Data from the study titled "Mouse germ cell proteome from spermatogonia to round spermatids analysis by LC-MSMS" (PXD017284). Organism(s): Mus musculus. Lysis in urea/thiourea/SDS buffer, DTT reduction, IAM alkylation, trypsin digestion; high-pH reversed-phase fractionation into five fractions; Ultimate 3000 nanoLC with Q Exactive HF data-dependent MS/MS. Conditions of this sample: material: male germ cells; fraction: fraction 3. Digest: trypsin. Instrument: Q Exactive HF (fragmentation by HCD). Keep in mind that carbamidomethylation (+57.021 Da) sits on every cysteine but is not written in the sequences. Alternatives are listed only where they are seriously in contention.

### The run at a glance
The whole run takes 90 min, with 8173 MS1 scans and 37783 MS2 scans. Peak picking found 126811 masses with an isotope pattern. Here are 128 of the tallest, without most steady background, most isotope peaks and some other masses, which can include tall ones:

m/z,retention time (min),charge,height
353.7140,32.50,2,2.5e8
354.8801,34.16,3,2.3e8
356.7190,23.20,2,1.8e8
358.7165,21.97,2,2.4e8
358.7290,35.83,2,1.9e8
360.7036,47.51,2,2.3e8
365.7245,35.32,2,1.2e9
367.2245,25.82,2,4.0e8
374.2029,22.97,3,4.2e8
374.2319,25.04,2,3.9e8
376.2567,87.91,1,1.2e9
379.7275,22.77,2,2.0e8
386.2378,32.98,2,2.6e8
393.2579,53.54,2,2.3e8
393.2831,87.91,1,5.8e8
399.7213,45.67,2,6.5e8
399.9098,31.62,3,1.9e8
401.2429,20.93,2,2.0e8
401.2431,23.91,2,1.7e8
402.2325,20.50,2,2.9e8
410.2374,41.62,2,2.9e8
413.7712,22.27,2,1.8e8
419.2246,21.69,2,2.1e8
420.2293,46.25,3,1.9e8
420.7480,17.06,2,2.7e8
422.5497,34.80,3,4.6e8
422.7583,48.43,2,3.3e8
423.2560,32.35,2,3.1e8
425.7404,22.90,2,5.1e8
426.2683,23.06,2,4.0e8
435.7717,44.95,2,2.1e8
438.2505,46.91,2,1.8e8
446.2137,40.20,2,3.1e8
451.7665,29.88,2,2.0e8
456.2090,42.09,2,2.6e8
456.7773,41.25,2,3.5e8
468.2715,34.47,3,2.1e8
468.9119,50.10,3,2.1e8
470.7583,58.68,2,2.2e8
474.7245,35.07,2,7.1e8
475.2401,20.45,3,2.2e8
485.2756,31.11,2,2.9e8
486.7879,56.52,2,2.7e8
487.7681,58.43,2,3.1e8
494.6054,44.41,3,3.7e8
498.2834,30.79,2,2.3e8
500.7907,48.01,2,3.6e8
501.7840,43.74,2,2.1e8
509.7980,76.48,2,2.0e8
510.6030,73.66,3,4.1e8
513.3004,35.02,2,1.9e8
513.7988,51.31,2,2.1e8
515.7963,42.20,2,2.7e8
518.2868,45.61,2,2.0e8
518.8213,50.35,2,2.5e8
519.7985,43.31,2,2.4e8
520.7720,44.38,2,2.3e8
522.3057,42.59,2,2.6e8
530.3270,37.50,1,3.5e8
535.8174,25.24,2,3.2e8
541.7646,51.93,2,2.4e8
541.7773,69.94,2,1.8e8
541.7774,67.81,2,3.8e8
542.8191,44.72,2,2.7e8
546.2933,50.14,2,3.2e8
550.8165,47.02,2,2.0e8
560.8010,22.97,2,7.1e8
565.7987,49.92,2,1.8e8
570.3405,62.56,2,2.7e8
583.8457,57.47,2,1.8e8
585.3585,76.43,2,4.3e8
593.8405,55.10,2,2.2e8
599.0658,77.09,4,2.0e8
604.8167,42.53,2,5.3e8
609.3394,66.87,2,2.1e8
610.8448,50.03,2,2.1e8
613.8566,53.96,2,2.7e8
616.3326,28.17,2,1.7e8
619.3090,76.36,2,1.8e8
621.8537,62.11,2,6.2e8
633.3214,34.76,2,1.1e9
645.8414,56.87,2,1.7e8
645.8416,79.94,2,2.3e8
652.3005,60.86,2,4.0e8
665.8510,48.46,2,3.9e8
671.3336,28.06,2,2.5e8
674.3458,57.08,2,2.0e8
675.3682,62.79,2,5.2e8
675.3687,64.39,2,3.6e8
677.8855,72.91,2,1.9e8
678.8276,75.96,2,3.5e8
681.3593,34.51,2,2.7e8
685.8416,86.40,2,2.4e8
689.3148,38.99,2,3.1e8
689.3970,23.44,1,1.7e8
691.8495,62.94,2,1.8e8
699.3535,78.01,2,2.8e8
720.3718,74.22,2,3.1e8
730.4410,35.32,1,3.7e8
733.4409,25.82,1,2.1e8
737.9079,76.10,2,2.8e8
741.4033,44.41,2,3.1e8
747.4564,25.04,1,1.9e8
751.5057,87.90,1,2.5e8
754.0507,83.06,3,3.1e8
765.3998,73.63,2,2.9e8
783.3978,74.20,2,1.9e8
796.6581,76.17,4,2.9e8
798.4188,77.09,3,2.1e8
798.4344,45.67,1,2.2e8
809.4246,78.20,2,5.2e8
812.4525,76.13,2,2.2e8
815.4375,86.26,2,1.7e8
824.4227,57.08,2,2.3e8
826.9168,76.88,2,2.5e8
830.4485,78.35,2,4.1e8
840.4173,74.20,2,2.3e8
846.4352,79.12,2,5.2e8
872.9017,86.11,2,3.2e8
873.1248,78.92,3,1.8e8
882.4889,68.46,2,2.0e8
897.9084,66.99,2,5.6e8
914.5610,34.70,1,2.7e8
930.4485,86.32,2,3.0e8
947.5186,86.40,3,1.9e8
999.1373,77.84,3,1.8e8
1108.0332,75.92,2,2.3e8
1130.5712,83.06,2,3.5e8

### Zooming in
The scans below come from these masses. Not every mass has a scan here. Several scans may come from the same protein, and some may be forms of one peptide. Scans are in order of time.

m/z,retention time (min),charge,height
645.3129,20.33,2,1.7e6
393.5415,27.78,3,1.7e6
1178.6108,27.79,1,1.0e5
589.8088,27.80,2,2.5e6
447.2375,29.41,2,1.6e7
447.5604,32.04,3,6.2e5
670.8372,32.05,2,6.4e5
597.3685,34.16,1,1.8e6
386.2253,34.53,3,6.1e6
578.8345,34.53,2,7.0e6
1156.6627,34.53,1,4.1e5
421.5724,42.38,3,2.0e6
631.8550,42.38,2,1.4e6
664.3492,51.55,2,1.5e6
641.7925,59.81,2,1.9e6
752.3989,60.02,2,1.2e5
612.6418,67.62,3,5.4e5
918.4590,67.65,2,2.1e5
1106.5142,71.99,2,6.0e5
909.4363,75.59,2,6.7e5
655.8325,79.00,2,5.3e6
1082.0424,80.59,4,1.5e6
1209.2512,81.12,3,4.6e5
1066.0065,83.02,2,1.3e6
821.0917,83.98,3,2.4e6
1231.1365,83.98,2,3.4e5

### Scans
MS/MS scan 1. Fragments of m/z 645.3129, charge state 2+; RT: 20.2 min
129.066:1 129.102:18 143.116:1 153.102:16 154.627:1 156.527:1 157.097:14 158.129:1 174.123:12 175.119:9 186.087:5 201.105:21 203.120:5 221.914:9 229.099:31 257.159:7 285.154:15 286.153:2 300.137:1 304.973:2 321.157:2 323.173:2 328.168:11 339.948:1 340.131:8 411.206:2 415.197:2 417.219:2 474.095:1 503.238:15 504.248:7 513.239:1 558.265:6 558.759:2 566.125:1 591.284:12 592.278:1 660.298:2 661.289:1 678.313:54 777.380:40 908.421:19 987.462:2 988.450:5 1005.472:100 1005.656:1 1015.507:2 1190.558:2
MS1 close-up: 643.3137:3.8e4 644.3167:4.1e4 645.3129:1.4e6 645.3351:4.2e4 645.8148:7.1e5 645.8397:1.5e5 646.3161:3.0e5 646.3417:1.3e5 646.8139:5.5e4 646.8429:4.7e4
Likeliest peptide: VGQPMVSSSNQR - 99%
Assignments: y1 +R (175.119); y3 +NQ (417.219); y4 +S (504.248); y5 +S (591.284); y6 +S (678.313); y7 +V (777.380); y8 +M (908.421); y9 +P (1005.472); y9++ (503.238); y11 +GQ (1190.558); b2 +VG (157.097); b3 +Q (285.154); b5 +PM (513.239); b10 (987.462); y2-NH3 (286.153); y6-H2O (660.298); y6-NH3 (661.289); y9-NH3 (988.450); y10-H2O++ (558.265); y10-NH3++ (558.759); a2 (129.102); a3 (257.159); int GQ (186.087); int PM-CO (201.105); int PM (229.099); int PMV (328.168); int PMVS (415.197)

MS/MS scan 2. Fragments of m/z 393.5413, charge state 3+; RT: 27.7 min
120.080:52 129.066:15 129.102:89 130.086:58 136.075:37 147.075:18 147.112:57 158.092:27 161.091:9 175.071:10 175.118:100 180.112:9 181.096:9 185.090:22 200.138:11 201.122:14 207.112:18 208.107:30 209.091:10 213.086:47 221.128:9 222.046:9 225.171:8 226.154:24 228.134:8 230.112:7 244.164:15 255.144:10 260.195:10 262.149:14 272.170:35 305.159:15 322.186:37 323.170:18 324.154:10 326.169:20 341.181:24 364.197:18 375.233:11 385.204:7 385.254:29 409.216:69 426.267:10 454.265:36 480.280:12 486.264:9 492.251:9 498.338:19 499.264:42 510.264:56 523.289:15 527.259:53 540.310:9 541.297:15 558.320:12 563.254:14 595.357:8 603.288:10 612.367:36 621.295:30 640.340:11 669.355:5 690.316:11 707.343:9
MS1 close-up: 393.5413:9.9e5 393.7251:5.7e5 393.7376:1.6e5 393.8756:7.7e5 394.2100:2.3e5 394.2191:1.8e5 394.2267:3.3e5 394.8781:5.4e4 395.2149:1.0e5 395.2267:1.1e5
Likeliest peptide: KPDISQTSFR - 99%
Assignments: y1 +R (175.118); y2 +F (322.186); y3 +S (409.216); y4 +T (510.264); b2 +KP (226.154); b3 +D (341.181); b4 +I (454.265); b5 +S (541.297); b6 +Q (669.355); y1-NH3 (158.092); y2-NH3 (305.159); y4-H2O (492.251); y5-NH3 (621.295); y6-H2O (707.343); b3-H2O (323.170); b3-NH3 (324.154); b5-H2O (523.289); b5-H2O++ (262.149); a4 (426.267); int PDI (326.169); Imm-F (120.080)

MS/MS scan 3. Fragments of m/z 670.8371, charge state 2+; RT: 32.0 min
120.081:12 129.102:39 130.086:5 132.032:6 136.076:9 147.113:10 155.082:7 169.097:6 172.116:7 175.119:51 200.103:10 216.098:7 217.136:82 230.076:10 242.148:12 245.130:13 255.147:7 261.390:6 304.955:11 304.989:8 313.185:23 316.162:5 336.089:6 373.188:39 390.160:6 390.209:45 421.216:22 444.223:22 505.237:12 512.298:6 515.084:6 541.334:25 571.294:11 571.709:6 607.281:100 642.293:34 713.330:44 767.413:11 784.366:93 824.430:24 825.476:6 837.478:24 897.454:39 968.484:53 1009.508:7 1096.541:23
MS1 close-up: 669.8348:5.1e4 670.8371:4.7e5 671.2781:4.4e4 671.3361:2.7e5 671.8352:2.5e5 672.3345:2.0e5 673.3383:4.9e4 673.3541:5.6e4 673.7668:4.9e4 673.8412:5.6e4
Likeliest peptide: MLQALAAHDAGSR - 99%
Assignments: y1 +R (175.119); y4 +AGS (390.209); y5 +D (505.237); y6 +H (642.293); y7 +A (713.330); y8 +A (784.366); y9 +L (897.454); y10 +A (968.484); y11 +Q (1096.541); b2 +ML (245.130); b3 +Q (373.188); b4 +A (444.223); a2 (217.136); int QA (200.103); int AGS (216.098); int LQ (242.148); int LQA (313.185)
Likely interfering peptide: FGQGGAGPVGGQGPR, charge 2, m/z 671.33; its peaks: y6 (571.294); y8 (767.413); y9 (824.430); y12 (1009.508)

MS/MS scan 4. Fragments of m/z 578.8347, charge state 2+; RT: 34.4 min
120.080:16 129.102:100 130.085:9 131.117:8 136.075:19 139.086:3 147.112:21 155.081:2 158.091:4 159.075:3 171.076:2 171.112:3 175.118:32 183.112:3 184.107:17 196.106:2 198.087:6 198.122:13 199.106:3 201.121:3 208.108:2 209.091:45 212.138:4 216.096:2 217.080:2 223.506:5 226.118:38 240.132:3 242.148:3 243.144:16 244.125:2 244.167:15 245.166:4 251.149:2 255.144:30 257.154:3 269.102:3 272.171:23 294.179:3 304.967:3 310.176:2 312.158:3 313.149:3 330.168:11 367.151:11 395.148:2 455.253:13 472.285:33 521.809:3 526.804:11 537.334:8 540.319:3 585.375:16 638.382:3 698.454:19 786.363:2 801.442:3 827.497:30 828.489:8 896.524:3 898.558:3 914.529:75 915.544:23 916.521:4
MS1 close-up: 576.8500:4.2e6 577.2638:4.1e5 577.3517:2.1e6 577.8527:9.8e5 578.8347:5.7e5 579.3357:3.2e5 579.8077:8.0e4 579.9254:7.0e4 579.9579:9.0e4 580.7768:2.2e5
Likeliest peptide: NKSELLPTVR - 99%
Assignments: y1 +R (175.118); y4 +PTV (472.285); y5 +L (585.375); y6 +L (698.454); y7 +E (827.497); y8 +S (914.529); y9++ +K (521.809); b2 +NK (243.144); y1-NH3 (158.091); y8-H2O (896.524); b2-NH3 (226.118); b3-NH3 (313.149); int SEL (330.168)

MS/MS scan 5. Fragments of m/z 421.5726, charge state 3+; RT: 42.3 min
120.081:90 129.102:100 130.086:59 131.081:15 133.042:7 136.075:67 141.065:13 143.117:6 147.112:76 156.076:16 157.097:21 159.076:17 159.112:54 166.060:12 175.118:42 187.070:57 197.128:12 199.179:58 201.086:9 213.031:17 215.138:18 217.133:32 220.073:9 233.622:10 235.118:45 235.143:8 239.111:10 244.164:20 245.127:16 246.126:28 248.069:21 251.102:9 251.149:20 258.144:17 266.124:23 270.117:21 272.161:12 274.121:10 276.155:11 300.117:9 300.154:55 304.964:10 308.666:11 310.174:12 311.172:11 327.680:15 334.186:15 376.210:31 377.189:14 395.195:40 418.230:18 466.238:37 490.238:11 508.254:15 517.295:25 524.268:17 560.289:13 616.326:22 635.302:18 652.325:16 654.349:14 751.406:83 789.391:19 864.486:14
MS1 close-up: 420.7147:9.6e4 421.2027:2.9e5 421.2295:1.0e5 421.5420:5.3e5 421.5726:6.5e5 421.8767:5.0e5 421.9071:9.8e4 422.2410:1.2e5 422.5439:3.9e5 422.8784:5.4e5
Likeliest peptide: VGELLPHVSSPK - 99%
Assignments: y1 +K (147.112); y2 +P (244.164); y4 +SS (418.230); y5 +V (517.295); y6 +H (654.349); y6++ (327.680); y7 +P (751.406); y7++ (376.210); y8 +L (864.486); b2 +VG (157.097); y1-NH3 (130.086); a2 (129.102); a3 (258.144); int GEL (300.154); int PHV (334.186)

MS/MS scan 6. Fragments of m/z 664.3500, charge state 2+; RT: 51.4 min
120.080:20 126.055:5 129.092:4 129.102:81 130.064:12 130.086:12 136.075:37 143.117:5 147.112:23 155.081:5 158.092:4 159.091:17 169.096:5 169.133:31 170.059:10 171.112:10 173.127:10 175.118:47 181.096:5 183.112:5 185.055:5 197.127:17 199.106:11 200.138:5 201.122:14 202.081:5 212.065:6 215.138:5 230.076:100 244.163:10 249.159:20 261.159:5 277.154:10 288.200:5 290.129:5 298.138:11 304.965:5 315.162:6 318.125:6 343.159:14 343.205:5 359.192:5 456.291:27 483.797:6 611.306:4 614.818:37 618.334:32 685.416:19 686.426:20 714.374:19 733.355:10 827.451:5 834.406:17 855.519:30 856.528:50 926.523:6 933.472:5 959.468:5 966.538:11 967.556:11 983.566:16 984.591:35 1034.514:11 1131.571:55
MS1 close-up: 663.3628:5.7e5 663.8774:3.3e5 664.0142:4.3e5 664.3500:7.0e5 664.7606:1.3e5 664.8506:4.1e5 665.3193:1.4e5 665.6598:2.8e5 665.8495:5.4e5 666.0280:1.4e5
Likeliest peptide: VPPTVTN[Deamidated]AVSWR - 99%
Assignments: y1 +R (175.118); y5 (618.334); y6 +N[Deamidated] (733.355); y7 +T (834.406); y8 +V (933.472); y9 +T (1034.514); y10 +P (1131.571); y11++ +P (614.818); b2 +VP (197.127); y1-NH3 (158.092); a2 (169.133); Imm-W (159.091)

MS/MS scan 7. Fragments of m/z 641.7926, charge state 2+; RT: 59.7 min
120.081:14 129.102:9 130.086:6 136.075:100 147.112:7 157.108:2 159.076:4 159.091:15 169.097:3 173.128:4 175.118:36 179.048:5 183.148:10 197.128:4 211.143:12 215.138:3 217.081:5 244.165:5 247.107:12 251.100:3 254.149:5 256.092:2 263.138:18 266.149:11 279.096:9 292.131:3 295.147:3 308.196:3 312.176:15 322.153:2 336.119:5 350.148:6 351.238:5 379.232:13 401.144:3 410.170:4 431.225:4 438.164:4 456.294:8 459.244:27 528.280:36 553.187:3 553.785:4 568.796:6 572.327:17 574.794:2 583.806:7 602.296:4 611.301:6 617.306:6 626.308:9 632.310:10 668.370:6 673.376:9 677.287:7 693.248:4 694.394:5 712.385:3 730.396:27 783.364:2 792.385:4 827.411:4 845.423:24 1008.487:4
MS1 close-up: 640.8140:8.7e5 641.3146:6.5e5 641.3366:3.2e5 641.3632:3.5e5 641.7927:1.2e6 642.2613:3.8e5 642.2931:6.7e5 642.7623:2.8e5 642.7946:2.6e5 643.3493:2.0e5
Likeliest peptide: [Gln->pyro-Glu]-QYYDGTIFHR - 99%
Assignments: y1 +R (175.118); y2 +H (312.176); y3 +F (459.244); y4 +I (572.327); y5 +T (673.376); y6 +G (730.396); y7 +D (845.423); y8 +Y (1008.487); b3 +[Gln->pyro-Glu]-QYY (438.164); b4 +D (553.187); y1-H2O (157.108); y2-NH3 (295.147); y6-H2O (712.385); y7-H2O (827.411); b6-H2O (693.248); a2 (247.107); a3 (410.170); int GT (159.076); int TI-H2O (197.128); int TI (215.138); int YD-CO (251.100); int YD (279.096); int YDG (336.119); Imm-F (120.081); Imm-Y (136.075)

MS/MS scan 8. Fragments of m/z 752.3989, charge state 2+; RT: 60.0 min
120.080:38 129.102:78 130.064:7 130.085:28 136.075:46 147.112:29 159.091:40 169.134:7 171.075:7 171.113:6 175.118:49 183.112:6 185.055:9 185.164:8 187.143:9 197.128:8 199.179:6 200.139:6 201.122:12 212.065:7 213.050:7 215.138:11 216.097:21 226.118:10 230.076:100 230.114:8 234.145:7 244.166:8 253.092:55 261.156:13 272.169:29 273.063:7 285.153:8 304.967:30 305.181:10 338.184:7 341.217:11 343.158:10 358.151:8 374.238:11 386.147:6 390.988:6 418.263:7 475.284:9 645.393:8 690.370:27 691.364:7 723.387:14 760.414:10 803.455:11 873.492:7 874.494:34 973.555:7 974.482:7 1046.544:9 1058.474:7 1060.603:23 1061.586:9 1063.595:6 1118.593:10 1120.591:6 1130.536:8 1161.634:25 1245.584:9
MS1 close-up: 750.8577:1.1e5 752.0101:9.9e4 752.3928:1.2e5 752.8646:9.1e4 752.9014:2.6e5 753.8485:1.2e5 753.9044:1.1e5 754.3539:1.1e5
Likeliest peptide: DNLTSVALSQTLNK - 99%
Assignments: y1 +K (147.112); y2 +N (261.156); y3 +L (374.238); y4 +T (475.284); y6 +SQ (690.370); y7 +L (803.455); y8 +A (874.494); y9 +V (973.555); y10 +S (1060.603); y11 +T (1161.634); b2 +DN (230.076); b3 +L (343.158); y1-H2O (129.102); y1-NH3 (130.085); b2-H2O (212.065); b2-NH3 (213.050)

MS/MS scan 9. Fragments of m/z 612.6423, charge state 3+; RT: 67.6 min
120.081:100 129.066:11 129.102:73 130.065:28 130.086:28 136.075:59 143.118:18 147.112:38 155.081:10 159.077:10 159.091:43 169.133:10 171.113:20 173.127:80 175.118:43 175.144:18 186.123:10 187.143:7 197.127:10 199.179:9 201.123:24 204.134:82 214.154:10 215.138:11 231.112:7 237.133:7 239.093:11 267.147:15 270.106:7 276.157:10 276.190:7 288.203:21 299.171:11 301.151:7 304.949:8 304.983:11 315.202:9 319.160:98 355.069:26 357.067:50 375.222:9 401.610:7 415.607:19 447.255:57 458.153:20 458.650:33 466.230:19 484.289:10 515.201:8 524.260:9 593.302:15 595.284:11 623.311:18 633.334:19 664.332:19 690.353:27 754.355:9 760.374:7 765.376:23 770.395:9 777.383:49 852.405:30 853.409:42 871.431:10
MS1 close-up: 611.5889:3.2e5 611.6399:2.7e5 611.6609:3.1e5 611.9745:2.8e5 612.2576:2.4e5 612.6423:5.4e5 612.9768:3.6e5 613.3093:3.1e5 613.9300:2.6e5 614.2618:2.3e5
Likeliest peptide: VN[Deamidated]THGIFTISTASMVEK - 95%
Assignments: y1 +K (147.112); y2 +E (276.157); y3 +V (375.222); y5 +SM (593.302); y6 +A (664.332); y7 +T (765.376); y8 +S (852.405); b6 (623.311); b7 +F (770.395); b8 +T (871.431); y1-H2O (129.102); y1-NH3 (130.086); b8-H2O (853.409); Imm-F (120.081)

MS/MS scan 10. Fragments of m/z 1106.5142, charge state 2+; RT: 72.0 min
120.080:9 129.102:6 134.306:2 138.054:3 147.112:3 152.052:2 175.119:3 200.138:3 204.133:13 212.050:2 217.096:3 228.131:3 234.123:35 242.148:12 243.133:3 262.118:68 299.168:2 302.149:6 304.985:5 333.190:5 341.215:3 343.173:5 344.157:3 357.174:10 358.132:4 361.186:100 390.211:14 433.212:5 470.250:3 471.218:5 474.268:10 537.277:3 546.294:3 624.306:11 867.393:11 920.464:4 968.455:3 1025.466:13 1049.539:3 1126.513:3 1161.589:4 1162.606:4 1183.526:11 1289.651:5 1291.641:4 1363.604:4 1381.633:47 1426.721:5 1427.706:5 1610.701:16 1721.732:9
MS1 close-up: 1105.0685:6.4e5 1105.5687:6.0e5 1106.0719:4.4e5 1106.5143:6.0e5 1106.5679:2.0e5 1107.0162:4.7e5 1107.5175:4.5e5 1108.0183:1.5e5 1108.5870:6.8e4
Likeliest peptide: NFVIQGGDPTGTGTGGESFWGK - 99%
Assignments: y1 +K (147.112); y2 +G (204.133); y3 +W (390.211); y4 +F (537.277); y5 +S (624.306); y8 +GGE (867.393); y10 +GT (1025.466); y11 +T (1126.513); y12 +G (1183.526); y14 +PT (1381.633); y17 +GGD (1610.701); b2 +NF (262.118); b3 +V (361.186); b4 +I (474.268); y1-H2O (129.102); y18-NH3 (1721.732); b3-H2O (343.173); b3-NH3 (344.157); a2 (234.123); a3 (333.190); int IQ (242.148); int IQG (299.168); int VIQ (341.215); int PTGT (357.174); int QGGD (358.132); Imm-F (120.080)

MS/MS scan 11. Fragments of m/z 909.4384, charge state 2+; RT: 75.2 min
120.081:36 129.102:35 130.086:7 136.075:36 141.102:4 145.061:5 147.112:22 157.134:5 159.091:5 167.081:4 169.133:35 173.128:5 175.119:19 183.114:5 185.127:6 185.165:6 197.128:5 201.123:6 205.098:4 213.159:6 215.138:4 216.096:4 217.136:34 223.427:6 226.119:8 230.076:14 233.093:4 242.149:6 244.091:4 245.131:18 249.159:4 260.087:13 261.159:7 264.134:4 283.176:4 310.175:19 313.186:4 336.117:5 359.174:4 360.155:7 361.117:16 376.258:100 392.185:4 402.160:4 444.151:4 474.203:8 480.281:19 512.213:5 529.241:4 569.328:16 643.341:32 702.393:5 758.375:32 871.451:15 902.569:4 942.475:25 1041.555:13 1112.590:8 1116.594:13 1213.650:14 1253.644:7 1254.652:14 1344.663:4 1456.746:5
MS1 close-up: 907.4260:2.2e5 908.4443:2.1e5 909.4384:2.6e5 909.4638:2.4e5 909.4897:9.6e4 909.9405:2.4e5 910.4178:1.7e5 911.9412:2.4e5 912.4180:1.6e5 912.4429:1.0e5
Likeliest peptide: LMNDMTAVALN[Deamidated]YGIYK - 99%
Assignments: y1 +K (147.112); y2 +Y (310.175); y4 +GI (480.281); y5 +Y (643.341); y6 +N[Deamidated] (758.375); y7 +L (871.451); y8 +A (942.475); y9 +V (1041.555); y10 +A (1112.590); y11 +T (1213.650); y12 +M (1344.663); b2 +LM (245.131); b3 +N (359.174); b4 +D (474.203); y1-H2O (129.102); y1-NH3 (130.086); a2 (217.136); int AVA (242.149); int N[Deamidated]YG (336.117); int MND (361.117); Imm-Y (136.075)

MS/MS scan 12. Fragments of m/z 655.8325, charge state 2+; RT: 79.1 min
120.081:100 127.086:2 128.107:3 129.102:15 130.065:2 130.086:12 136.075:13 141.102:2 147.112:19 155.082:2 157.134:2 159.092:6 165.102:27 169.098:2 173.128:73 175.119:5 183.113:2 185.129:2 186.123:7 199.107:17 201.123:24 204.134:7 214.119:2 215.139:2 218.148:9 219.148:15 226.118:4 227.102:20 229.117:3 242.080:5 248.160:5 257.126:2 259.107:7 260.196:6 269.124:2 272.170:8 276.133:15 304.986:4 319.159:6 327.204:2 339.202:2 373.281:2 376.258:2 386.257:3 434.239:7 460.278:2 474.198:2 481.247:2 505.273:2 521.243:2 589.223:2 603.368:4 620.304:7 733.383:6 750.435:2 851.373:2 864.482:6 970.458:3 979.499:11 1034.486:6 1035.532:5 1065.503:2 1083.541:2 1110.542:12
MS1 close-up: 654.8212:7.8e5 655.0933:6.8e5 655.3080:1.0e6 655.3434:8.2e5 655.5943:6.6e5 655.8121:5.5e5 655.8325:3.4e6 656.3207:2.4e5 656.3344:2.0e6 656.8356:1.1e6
Likeliest peptide: SIMDNFTEIIK - 99%
Assignments: y1 +K (147.112); y2 +I (260.196); y3 +I (373.281); y5 +TE (603.368); y6 +F (750.435); y7 +N (864.482); y8 +D (979.499); y9 +M (1110.542); b2 +SI (201.123); y1-H2O (129.102); y1-NH3 (130.086); y8-H2O++ (481.247); b2-H2O (183.113); a2 (173.128); int IMDN (474.198); Imm-F (120.081)

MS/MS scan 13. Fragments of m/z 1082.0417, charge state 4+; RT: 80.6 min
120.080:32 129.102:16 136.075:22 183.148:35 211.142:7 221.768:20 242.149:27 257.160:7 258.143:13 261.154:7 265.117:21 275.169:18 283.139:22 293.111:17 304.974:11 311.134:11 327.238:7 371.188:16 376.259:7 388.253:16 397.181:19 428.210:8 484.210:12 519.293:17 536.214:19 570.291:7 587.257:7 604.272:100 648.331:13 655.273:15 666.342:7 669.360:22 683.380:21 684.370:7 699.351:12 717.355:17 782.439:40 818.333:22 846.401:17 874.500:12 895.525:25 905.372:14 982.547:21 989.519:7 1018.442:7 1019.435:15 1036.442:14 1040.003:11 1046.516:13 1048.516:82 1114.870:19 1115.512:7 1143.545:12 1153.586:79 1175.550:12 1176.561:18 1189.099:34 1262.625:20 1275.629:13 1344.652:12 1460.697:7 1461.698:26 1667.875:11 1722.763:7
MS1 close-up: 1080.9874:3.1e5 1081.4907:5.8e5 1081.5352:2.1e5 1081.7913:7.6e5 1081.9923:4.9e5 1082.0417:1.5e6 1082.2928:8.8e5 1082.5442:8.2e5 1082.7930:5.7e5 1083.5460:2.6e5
Likeliest peptide: LAGLEQAVLSPGQNSGNYFAPIPSEDHAENKVDILEMLQK isolated at M+2 - 85%
Assignments: y2 +QK (275.169); y3 +L (388.253); y4 +M (519.293); y5 +E (648.331); y7 +IL (874.500); y8 +D (989.519); y14 (1667.875); y18++ (1048.516); y18+++ (699.351); y20++ +PI (1153.586); y21++ +A (1189.099); y22++ +F (1262.625); y31+++ (1143.545); b3 +LAG (242.149); b7 (683.380); b8 +V (782.439); b9 +L (895.525); b10 +S (982.547); y1-H2O (129.102); y2-H2O (257.160); y2-NH3 (258.143); y18-NH3++ (1040.003); b7-NH3 (666.342); int PI-CO (183.148); int PI (211.142); int PGQ (283.139); int YF (311.134); int LEQ (371.188); int PGQN (397.181); int GLEQ (428.210); int PGQNS (484.210); Imm-F (120.080); Imm-Y (136.075)

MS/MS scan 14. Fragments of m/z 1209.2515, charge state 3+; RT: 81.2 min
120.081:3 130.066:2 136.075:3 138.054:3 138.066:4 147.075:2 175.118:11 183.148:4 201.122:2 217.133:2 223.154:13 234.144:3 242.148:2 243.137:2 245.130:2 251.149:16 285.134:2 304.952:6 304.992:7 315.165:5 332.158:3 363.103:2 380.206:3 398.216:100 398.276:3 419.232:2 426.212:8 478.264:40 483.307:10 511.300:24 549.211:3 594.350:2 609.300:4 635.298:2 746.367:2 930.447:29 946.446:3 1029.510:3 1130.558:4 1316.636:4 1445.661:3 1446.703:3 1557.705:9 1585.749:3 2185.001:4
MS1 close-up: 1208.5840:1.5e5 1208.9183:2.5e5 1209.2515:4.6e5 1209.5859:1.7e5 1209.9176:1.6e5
Likeliest peptide: IFHLPLQEDTYVEVDLEHEWTVPSHMPFSK isolated at M+2 - 90%
Assignments: y2 +SK (234.144); y4 +PF (478.264); y5 +M (609.300); y6 +H (746.367); y8 +PS (930.447); y9 +V (1029.510); y10 +T (1130.558); y11 +W (1316.636); y12 +E (1445.661); b3 +IFH (398.216); b4 +L (511.300); b3-H2O (380.206); a4 (483.307); int TV (201.122); int HL-CO (223.154); int LQ (242.148); int HL (251.149); int FH (285.134); int PFS (332.158); Imm-F (120.081); Imm-Y (136.075)

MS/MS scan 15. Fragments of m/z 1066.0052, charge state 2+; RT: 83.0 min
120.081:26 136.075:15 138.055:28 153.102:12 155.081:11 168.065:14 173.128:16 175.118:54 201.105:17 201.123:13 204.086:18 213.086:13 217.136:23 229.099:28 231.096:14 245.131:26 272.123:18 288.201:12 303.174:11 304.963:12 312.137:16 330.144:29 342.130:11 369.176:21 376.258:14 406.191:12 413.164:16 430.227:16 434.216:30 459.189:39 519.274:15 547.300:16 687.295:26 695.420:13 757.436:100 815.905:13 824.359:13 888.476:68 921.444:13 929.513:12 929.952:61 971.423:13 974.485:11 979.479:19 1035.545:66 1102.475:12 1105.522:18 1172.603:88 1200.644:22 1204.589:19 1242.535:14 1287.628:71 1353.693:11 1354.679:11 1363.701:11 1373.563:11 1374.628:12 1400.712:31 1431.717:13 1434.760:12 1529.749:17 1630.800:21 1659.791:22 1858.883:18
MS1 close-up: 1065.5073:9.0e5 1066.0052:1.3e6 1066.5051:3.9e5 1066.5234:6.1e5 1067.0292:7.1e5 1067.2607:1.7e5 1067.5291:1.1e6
Likeliest peptide: GDVPMTEIDHFMPLLMQR isolated at M+1 - 99%
Assignments: y1 +R (175.118); y2 +Q (303.174); y3 +M (434.216); y4 +L (547.300); y6 +PL (757.436); y7 +M (888.476); y8 +F (1035.545); y9 +H (1172.603); y10 +D (1287.628); y11 +I (1400.712); y12 +E (1529.749); y13 +T (1630.800); y13++ (815.905); y15 +PM (1858.883); y15++ (929.952); y16++ +V (979.479); b3 +GDV (272.123); b4 +P (369.176); b11 (1242.535); b12++ +M (687.295); y15-NH3++ (921.444); int PM-CO (201.105); int TE-H2O (213.086); int LM-CO (217.136); int PM (229.099); int TE (231.096); int LM (245.131); int PMT-H2O (312.137); int PMT (330.144); int PMTE (459.189); Imm-F (120.081)

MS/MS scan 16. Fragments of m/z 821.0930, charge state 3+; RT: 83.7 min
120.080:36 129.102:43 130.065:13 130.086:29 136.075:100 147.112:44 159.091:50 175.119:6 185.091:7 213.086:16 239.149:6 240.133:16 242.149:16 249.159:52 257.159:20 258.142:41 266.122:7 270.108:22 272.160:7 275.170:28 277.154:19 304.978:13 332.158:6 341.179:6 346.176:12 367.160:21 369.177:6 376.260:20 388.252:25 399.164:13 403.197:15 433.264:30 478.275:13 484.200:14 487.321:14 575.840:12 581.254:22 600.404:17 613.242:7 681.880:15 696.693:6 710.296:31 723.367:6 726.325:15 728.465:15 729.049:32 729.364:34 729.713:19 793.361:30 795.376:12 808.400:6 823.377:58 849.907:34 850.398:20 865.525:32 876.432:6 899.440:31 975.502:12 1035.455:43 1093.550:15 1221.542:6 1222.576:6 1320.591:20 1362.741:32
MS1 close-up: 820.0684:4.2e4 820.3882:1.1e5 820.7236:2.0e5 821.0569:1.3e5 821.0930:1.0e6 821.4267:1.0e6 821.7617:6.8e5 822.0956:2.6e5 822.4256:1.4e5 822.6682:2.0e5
Likeliest peptide: LYPPGDVDEIPDWVHQLVIQK - 99%
Assignments: y1 +K (147.112); y2 +Q (275.170); y3 +I (388.252); y4 +V (487.321); y5 +L (600.404); y6 +Q (728.465); y7 +H (865.525); y7++ (433.264); y9++ +WV (575.840); y11 +PD (1362.741); y11++ (681.880); y18+++ (696.693); y19+++ +P (729.049); b2 +LY (277.154); y1-H2O (129.102); y1-NH3 (130.086); y2-H2O (257.159); y2-NH3 (258.142); a2 (249.159); int PD-CO (185.091); int PD (213.086); int QL (242.149); int HQ (266.122); int PGD (270.108); int PPGD (367.160); int PGDV (369.177); int PDW (399.164); int VHQL (478.275); int PGDVD (484.200); int PPGDVD (581.254); int PGDVDE (613.242); Imm-Y (136.075); Imm-W (159.091)

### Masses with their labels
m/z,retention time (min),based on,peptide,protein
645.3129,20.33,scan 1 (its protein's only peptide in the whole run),VGQPMVSSSNQR,Maskbp3 (rests on one peptide)
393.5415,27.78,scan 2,KPDISQTSFR,Ppil2
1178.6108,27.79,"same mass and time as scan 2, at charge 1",KPDISQTSFR,Ppil2
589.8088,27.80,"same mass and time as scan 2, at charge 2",KPDISQTSFR,Ppil2
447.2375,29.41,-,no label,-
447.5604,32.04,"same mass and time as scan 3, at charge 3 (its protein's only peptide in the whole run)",MLQALAAHDAGSR,Cul9 (rests on one peptide)
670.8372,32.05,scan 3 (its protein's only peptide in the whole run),MLQALAAHDAGSR,Cul9 (rests on one peptide)
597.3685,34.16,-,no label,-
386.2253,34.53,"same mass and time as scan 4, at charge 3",NKSELLPTVR,Cad
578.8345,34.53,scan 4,NKSELLPTVR,Cad
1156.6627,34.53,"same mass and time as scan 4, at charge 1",NKSELLPTVR,Cad
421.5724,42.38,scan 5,VGELLPHVSSPK,Wdr19
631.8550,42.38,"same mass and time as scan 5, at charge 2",VGELLPHVSSPK,Wdr19
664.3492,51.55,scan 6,VPPTVTN[Deamidated]AVSWR,Ap1m2
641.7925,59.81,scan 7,[Gln->pyro-Glu]-QYYDGTIFHR,Ppil2
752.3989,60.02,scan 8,DNLTSVALSQTLNK,Wdr19
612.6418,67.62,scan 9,VN[Deamidated]THGIFTISTASMVEK,Hsph1
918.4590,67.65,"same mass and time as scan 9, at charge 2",VN[Deamidated]THGIFTISTASMVEK,Hsph1
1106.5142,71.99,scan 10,NFVIQGGDPTGTGTGGESFWGK,Ppil2
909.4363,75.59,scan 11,LMNDMTAVALN[Deamidated]YGIYK,Hsph1
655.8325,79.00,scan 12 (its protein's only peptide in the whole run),SIMDNFTEIIK,Med22 (rests on one peptide)
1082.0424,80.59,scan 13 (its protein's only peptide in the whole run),LAGLEQAVLSPGQNSGNYFAPIPSEDHAENKVDILEMLQK isolated at M+2,Eif4enif1 (rests on one peptide)
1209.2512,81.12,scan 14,IFHLPLQEDTYVEVDLEHEWTVPSHMPFSK isolated at M+2,Cad
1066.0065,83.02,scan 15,GDVPMTEIDHFMPLLMQR isolated at M+1,Ap1m2
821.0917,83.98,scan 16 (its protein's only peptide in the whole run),LYPPGDVDEIPDWVHQLVIQK,Alkbh5 (rests on one peptide)
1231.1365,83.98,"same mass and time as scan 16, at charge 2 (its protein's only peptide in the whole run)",LYPPGDVDEIPDWVHQLVIQK,Alkbh5 (rests on one peptide)

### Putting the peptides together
- Scans 2, 7 and 10: 3 peptides of RING-type E3 ubiquitin-protein ligase PPIL2 (Ppil2, Q9D787). These scans cover residues 26-35, 314-323 and 327-348 of its 521 residues.
- Scans 4 and 14: 2 peptides of Multifunctional protein CAD (Cad, B2RQC6). These scans cover residues 1324-1333 and 1739-1768 of its 2225 residues.
- Scans 5 and 8: 2 peptides of WD repeat-containing protein 19 (Wdr19, Q3UGF1). These scans cover residues 276-289 and 885-896 of its 1341 residues.
- Scans 6 and 15: 2 peptides of AP-1 complex subunit mu-2 (Ap1m2, Q9WVP1). These scans cover residues 23-40 and 149-160 of its 423 residues.
- Scans 9 and 11: 2 peptides of Heat shock protein 105 kDa (Hsph1, Q61699). These scans cover residues 170-185 and 484-500 of its 858 residues.